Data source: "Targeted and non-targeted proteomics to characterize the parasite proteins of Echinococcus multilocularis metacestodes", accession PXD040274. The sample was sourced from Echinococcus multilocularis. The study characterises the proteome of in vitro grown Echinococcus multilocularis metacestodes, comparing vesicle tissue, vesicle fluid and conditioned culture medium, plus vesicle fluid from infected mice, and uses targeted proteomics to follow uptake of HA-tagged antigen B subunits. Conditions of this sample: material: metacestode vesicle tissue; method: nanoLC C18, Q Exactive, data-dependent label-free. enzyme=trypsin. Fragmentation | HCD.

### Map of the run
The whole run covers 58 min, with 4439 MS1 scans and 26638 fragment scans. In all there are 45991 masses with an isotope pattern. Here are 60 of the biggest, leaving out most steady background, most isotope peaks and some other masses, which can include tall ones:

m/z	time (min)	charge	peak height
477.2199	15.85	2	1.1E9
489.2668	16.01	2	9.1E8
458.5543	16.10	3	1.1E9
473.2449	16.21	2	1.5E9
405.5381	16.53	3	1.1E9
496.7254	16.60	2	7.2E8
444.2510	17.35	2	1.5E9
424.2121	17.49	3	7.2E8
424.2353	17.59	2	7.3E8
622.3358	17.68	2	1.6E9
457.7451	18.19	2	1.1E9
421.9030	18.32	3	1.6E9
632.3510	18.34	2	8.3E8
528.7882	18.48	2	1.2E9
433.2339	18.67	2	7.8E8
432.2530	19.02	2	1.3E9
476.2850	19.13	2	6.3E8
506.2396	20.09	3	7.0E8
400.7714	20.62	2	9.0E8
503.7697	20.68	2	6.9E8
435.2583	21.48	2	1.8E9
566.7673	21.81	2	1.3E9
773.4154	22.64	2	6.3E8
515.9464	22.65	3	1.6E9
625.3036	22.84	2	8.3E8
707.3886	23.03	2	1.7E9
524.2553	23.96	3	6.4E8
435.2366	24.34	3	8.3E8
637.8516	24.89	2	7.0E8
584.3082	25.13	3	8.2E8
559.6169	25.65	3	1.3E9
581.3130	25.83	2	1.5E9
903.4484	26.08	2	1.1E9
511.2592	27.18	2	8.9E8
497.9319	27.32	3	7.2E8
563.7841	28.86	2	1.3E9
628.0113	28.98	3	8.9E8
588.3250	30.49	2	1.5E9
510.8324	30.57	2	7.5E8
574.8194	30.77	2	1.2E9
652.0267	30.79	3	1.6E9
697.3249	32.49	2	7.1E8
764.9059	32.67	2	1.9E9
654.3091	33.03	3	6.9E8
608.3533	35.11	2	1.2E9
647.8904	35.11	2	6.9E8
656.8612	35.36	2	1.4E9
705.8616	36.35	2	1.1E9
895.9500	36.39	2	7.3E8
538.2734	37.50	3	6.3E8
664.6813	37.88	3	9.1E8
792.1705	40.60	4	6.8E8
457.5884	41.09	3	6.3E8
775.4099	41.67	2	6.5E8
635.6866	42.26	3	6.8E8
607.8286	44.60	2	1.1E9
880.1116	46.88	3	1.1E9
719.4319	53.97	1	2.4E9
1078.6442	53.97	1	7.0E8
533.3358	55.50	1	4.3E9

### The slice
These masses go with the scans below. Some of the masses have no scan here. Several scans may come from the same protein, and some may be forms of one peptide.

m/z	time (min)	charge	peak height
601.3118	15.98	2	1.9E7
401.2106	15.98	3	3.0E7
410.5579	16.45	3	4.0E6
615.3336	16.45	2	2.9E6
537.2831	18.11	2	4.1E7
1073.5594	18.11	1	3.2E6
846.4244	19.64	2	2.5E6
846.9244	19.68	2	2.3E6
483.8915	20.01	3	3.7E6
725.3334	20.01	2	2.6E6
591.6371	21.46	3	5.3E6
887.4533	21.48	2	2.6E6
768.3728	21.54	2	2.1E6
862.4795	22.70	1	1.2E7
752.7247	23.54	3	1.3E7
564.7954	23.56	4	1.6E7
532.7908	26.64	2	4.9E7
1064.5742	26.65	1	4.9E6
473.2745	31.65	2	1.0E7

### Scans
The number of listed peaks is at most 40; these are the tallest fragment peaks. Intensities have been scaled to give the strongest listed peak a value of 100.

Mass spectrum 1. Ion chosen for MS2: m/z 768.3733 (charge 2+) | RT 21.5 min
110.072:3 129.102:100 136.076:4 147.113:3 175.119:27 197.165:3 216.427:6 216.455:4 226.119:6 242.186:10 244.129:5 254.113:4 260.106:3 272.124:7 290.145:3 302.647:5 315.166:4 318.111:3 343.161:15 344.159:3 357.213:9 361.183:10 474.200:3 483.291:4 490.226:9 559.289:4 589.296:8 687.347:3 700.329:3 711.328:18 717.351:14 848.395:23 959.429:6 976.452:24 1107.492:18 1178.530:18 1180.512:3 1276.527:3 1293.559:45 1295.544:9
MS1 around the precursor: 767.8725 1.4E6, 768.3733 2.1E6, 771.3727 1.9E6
Candidates: {"IKDAMQMQVEADR with an M+1 precursor": "secure"}
Annotated peaks: 175.119 -> y1; 290.145 -> y2; 361.183 -> y3; 490.226 -> y4; 589.296 -> y5; 717.351 -> y6; 848.395 -> y7; 976.452 -> y8; 1107.492 -> y9; 1178.530 -> y10; 1293.559 -> y11; 711.328 -> y12^2+; 242.186 -> b2; 357.213 -> b3; 559.289 -> b5; 687.347 -> b6; 344.159 -> y3-NH3; 700.329 -> y6-NH3; 959.429 -> y8-NH3; 1276.527 -> y11-NH3; 244.129 -> internal KD; 260.106 -> internal MQ; 315.166 -> internal KDA; 318.111 -> internal DAM

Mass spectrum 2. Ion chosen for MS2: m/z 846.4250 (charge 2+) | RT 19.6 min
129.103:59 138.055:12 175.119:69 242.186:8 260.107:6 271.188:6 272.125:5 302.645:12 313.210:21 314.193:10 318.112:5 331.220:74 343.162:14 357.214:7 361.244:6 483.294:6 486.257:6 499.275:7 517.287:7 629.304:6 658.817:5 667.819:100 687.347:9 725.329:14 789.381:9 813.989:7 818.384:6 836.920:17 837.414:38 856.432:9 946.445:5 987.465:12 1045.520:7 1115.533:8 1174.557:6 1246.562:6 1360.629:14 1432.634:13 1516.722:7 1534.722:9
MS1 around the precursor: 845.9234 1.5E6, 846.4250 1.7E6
Candidates: {"IKDAMQMQVEADRR with an M+1 precursor": "secure"}
Annotated peaks: 175.119 -> y1; 331.220 -> y2; 517.287 -> y4; 667.819 -> y11^2+; 725.329 -> y12^2+; 789.381 -> y13^2+; 242.186 -> b2; 357.214 -> b3; 687.347 -> b6; 818.384 -> b7; 946.445 -> b8; 1045.520 -> b9; 1174.557 -> b10; 1360.629 -> b12; 1516.722 -> b13; 313.210 -> y2-H2O; 314.193 -> y2-NH3; 499.275 -> y4-H2O; 629.304 -> y5-NH3; 856.432 -> y7-NH3; 987.465 -> y8-NH3; 1115.533 -> y9-NH3; 1246.562 -> y10-NH3; 658.817 -> y11-H2O^2+; 1432.634 -> y12-NH3; 836.920 -> precursor-H2O^2+; 837.414 -> precursor-NH3^2+; 260.107 -> internal MQ; 318.112 -> internal DAM

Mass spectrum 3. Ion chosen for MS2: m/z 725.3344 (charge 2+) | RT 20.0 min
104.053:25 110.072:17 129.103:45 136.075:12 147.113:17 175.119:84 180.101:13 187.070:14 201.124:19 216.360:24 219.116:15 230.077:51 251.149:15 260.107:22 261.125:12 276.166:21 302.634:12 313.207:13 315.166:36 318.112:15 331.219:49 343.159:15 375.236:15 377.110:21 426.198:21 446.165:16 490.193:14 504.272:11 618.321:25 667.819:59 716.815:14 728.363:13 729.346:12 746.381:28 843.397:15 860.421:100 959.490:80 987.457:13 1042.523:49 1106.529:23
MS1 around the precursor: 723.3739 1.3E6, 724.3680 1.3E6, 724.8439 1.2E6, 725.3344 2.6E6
Candidates: {"DAMQMQVEADRR": "secure"}
Annotated peaks: 175.119 -> y1; 331.219 -> y2; 667.819 -> y11^2+; 187.070 -> b2; 318.112 -> b3; 446.165 -> b4; 313.207 -> y2-H2O; 728.363 -> y6-NH3; 987.457 -> y8-NH3; 716.815 -> precursor-NH3^2+; 104.053 -> Imm-M

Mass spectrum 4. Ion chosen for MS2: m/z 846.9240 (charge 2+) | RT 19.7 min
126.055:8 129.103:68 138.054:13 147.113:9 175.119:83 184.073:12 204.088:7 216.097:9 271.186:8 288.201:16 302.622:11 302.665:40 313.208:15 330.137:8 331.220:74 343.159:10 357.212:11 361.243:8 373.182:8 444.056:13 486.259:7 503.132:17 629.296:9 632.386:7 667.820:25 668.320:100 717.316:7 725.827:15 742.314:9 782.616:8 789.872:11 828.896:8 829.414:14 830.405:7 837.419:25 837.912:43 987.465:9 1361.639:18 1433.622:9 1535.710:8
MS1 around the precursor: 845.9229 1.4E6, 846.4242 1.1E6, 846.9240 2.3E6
Candidates: {"IKDAMQ(deam)MQVEADRR with an M+1 precursor": "uncertain", "IKDAMQMQVEADRR with an M+2 precursor": "outside chance"}
The extra dalton could be deamidation or an isotope peak.
Annotated peaks under the best match: 175.119 -> y1; 331.220 -> y2; 668.320 -> y11^2+; 725.827 -> y12^2+; 789.872 -> y13^2+; 357.212 -> b3; 313.208 -> y2-H2O; 629.296 -> y5-NH3; 987.465 -> y8-NH3; 1433.622 -> y12-NH3; 717.316 -> y12-NH3^2+; 837.419 -> precursor-H2O^2+

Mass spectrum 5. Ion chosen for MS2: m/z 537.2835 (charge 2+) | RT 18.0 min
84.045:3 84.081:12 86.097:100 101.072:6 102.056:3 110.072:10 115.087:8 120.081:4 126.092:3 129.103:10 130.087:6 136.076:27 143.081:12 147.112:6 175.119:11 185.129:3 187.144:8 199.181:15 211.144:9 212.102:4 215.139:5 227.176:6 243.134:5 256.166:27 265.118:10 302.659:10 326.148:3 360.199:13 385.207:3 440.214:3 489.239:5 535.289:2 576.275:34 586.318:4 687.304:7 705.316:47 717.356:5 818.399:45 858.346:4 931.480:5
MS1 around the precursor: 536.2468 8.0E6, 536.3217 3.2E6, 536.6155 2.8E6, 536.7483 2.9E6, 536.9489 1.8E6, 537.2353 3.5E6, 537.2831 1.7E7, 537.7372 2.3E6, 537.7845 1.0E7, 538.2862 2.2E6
Candidates: {"AAILESEGQR": "secure"}
Annotated peaks: 175.119 -> y1; 360.199 -> y3; 489.239 -> y4; 576.275 -> y5; 705.316 -> y6; 818.399 -> y7; 931.480 -> y8; 143.081 -> b2; 256.166 -> b3; 687.304 -> y6-H2O; 115.087 -> a2; 185.129 -> internal AI; 199.181 -> internal IL-CO; 215.139 -> internal LE-CO; 227.176 -> internal IL; 243.134 -> internal LE; 84.045 -> Imm-E-H2O; 86.097 -> Imm-L/I; 101.072 -> Imm-Q; 102.056 -> Imm-E

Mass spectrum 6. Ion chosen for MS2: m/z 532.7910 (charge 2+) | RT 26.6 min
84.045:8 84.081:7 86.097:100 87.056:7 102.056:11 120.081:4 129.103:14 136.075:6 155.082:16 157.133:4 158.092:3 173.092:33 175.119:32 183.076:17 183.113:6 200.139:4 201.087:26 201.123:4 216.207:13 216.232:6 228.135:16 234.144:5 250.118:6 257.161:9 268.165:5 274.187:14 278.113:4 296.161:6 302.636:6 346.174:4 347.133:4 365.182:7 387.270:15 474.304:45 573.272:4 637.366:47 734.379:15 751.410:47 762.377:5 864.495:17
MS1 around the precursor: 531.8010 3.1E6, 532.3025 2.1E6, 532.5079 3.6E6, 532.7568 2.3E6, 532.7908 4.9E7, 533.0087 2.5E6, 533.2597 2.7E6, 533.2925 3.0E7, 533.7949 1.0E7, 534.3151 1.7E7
Candidates: {"EALNYSIVR": "secure"}
Annotated peaks: 175.119 -> y1; 274.187 -> y2; 387.270 -> y3; 474.304 -> y4; 637.366 -> y5; 751.410 -> y6; 864.495 -> y7; 201.087 -> b2; 158.092 -> y1-NH3; 257.161 -> y2-NH3; 734.379 -> y6-NH3; 183.076 -> b2-H2O; 296.161 -> b3-H2O; 573.272 -> b5-H2O; 102.056 -> a1; 173.092 -> a2; 183.113 -> internal SI-H2O; 200.139 -> internal LN-CO; 201.123 -> internal SI; 228.135 -> internal LN; 250.118 -> internal NY-CO; 278.113 -> internal NY; 84.045 -> Imm-E-H2O; 86.097 -> Imm-L/I; 87.056 -> Imm-N; 136.075 -> Imm-Y

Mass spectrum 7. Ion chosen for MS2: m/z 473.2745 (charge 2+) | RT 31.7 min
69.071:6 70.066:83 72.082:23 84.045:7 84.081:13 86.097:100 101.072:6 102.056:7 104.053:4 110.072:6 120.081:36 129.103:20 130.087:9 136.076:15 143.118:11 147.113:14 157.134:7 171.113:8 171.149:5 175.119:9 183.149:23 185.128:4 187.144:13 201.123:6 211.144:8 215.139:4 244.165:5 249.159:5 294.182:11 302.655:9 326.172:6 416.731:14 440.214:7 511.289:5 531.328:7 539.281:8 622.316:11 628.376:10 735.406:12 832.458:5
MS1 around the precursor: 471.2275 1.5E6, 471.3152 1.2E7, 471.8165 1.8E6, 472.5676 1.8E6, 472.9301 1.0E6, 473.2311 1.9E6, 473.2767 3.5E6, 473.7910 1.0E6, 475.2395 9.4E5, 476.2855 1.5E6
Candidates: {"IPLDNVFK": "secure"}
Annotated peaks: 147.113 -> y1; 294.182 -> y2; 622.316 -> y5; 735.406 -> y6; 832.458 -> y7; 416.731 -> y7^2+; 211.144 -> b2; 129.103 -> y1-H2O; 130.087 -> y1-NH3; 302.655 -> y5-H2O^2+; 183.149 -> a2; 326.172 -> internal PLD; 440.214 -> internal PLDN; 539.281 -> internal PLDNV; 70.066 -> Imm-P; 72.082 -> Imm-V; 84.081 -> Imm-K-NH3; 86.097 -> Imm-L/I; 120.081 -> Imm-F

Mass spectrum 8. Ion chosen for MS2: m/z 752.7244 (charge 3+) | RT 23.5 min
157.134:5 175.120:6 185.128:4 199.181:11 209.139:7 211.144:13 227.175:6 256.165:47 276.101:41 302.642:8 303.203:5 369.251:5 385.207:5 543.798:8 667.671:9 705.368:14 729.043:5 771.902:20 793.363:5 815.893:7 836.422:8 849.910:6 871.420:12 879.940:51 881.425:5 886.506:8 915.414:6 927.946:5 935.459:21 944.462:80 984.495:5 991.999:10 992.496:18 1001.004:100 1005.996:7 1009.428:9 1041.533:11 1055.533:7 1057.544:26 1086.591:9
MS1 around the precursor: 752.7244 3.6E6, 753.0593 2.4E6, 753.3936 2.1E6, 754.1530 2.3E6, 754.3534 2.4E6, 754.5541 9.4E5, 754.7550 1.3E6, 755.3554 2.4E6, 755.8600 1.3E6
Candidates: {"AAILESEGQRDAEINRAEGVK": "secure"}
Annotated peaks: 303.203 -> y3; 886.506 -> y8; 1086.591 -> y10; 543.798 -> y10^2+; 771.902 -> y14^2+; 836.422 -> y15^2+; 879.940 -> y16^2+; 944.462 -> y17^2+; 1001.004 -> y18^2+; 667.671 -> y18^3+; 1057.544 -> y19^2+; 705.368 -> y19^3+; 729.043 -> y20^3+; 256.165 -> b3; 369.251 -> b4; 1005.996 -> b19^2+; 871.420 -> y16-NH3^2+; 935.459 -> y17-H2O^2+; 991.999 -> y18-H2O^2+; 992.496 -> y18-NH3^2+; 157.134 -> internal AI-CO; 185.128 -> internal AI; 199.181 -> internal IL-CO; 227.175 -> internal IL

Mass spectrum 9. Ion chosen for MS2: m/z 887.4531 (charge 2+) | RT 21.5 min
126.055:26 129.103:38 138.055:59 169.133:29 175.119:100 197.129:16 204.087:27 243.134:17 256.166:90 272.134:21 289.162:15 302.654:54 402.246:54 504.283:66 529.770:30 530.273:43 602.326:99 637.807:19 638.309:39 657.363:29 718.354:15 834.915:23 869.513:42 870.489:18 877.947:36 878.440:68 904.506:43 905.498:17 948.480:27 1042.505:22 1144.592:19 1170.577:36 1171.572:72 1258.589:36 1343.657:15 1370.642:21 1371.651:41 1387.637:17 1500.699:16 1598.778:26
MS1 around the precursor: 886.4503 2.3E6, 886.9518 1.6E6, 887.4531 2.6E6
Candidates: {"AAILESEGQRDAEINR with an M+2 precursor": "probable"}
Annotated peaks: 175.119 -> y1; 289.162 -> y2; 402.246 -> y3; 602.326 -> y5; 529.770 -> y9^2+; 637.807 -> y11^2+; 256.166 -> b3; 1170.577 -> b11; 272.134 -> y2-NH3; 530.273 -> y9^2+ isotope; 638.309 -> y11^2+ isotope; 1171.572 -> b11 isotope

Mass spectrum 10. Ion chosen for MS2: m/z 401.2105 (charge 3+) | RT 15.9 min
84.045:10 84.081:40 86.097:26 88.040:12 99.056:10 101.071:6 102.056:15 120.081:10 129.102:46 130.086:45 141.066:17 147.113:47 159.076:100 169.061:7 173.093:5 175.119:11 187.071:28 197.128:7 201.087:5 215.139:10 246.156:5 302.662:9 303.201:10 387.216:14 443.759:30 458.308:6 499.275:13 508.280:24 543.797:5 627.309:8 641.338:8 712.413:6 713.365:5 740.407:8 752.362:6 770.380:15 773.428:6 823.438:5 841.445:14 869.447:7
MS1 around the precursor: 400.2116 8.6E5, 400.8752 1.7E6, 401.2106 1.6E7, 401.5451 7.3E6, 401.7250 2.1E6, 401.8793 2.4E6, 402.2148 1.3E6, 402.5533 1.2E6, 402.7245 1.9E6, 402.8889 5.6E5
Candidates: {"DAEINRAEGVK": "secure"}
Annotated peaks: 147.113 -> y1; 303.201 -> y3; 773.428 -> y7; 387.216 -> y7^2+; 443.759 -> y8^2+; 508.280 -> y9^2+; 543.797 -> y10^2+; 187.071 -> b2; 770.380 -> b7; 129.102 -> y1-H2O; 130.086 -> y1-NH3; 499.275 -> y9-H2O^2+; 169.061 -> b2-H2O; 752.362 -> b7-H2O; 88.040 -> a1; 159.076 -> a2; 173.093 -> internal AE-CO; 201.087 -> internal AE; 84.045 -> Imm-E-H2O; 84.081 -> Imm-K-NH3; 86.097 -> Imm-L/I; 102.056 -> Imm-E

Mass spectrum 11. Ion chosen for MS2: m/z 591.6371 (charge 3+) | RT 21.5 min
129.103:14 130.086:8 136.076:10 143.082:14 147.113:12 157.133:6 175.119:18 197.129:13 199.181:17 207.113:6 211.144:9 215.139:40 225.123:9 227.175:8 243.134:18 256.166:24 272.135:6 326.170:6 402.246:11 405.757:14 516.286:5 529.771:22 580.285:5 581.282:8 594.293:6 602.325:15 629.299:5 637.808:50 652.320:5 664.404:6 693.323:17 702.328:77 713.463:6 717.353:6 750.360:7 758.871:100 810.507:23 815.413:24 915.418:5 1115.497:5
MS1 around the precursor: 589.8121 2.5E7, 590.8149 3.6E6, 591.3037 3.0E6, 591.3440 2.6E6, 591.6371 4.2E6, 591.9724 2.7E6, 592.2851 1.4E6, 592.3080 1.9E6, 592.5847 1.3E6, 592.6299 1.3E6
Candidates: {"AAILESEGQRDAEINR with an M+1 precursor": "secure"}
Annotated peaks: 175.119 -> y1; 402.246 -> y3; 602.325 -> y5; 717.353 -> y6; 529.771 -> y9^2+; 594.293 -> y10^2+; 637.808 -> y11^2+; 702.328 -> y12^2+; 758.871 -> y13^2+; 815.413 -> y14^2+; 143.082 -> b2; 256.166 -> b3; 272.135 -> y2-NH3; 629.299 -> y11-NH3^2+; 693.323 -> y12-H2O^2+; 750.360 -> y13-NH3^2+; 199.181 -> internal IL-CO; 215.139 -> internal LE-CO; 225.123 -> internal LE-H2O; 227.175 -> internal IL; 243.134 -> internal LE

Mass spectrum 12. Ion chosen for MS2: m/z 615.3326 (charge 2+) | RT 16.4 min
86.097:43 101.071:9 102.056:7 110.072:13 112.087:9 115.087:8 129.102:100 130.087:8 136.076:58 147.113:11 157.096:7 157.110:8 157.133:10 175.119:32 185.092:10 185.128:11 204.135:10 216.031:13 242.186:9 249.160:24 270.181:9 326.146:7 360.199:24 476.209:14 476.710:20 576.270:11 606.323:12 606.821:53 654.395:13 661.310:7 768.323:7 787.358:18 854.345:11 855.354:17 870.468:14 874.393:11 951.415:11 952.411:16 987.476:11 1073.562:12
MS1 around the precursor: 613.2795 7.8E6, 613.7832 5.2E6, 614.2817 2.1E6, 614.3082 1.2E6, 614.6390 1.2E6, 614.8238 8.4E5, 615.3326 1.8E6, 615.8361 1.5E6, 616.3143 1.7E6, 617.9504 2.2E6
Compared with scan 5, the neutral mass is about 156.10 Da heavier. Shared peaks include that scan's y1, y3 and y5.
Candidates: {"RAAILESEGQR": "probable"}
Annotated peaks: 175.119 -> y1; 360.199 -> y3; 576.270 -> y5; 1073.562 -> y10; 654.395 -> b6; 870.468 -> b8; 157.110 -> y1-H2O; 606.323 -> precursor-H2O^2+; 606.821 -> precursor-NH3^2+; 86.097 -> Imm-L/I; 101.071 -> Imm-Q; 102.056 -> Imm-E; 112.087 -> Imm-R-NH3

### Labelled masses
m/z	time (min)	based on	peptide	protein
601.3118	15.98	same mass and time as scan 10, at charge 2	DAEINRAEGVK	Stomatin protein 2 (A0A068YHZ2)
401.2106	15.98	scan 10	DAEINRAEGVK	Stomatin protein 2 (A0A068YHZ2)
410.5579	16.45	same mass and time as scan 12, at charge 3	RAAILESEGQR	Stomatin protein 2 (A0A068YHZ2)
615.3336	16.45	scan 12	RAAILESEGQR	Stomatin protein 2 (A0A068YHZ2)
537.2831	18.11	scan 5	AAILESEGQR	Stomatin protein 2 (A0A068YHZ2)
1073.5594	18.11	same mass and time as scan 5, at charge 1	AAILESEGQR	Stomatin protein 2 (A0A068YHZ2)
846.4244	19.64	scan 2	IKDAMQMQVEADRR with an M+1 precursor	Stomatin protein 2 (A0A068YHZ2)
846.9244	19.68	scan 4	IKDAMQ(deam)MQVEADRR with an M+1 precursor (only a guess)	Stomatin protein 2 (A0A068YHZ2), if the peptide is right
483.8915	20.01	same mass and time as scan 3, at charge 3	DAMQMQVEADRR	Stomatin protein 2 (A0A068YHZ2)
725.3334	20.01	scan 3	DAMQMQVEADRR	Stomatin protein 2 (A0A068YHZ2)
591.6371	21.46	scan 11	AAILESEGQRDAEINR with an M+1 precursor	Stomatin protein 2 (A0A068YHZ2)
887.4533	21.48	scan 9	AAILESEGQRDAEINR with an M+2 precursor	Stomatin protein 2 (A0A068YHZ2)
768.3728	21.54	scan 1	IKDAMQMQVEADR with an M+1 precursor	Stomatin protein 2 (A0A068YHZ2)
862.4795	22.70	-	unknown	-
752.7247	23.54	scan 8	AAILESEGQRDAEINRAEGVK	Stomatin protein 2 (A0A068YHZ2)
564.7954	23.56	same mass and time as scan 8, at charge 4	AAILESEGQRDAEINRAEGVK	Stomatin protein 2 (A0A068YHZ2)
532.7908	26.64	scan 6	EALNYSIVR	Stomatin protein 2 (A0A068YHZ2)
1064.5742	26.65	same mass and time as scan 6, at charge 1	EALNYSIVR	Stomatin protein 2 (A0A068YHZ2)
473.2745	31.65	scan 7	IPLDNVFK	Stomatin protein 2 (A0A068YHZ2)

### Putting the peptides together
- Scans 1, 2, 3, 5, 6, 7, 8, 9, 10, 11 and 12: 10 peptides of Stomatin protein 2 (EmuJ_000951400, A0A068YHZ2). These scans cover residues 134-141, 144-152, 179-192 and 194-215 of its 345 residues. Scan 4 may belong here too.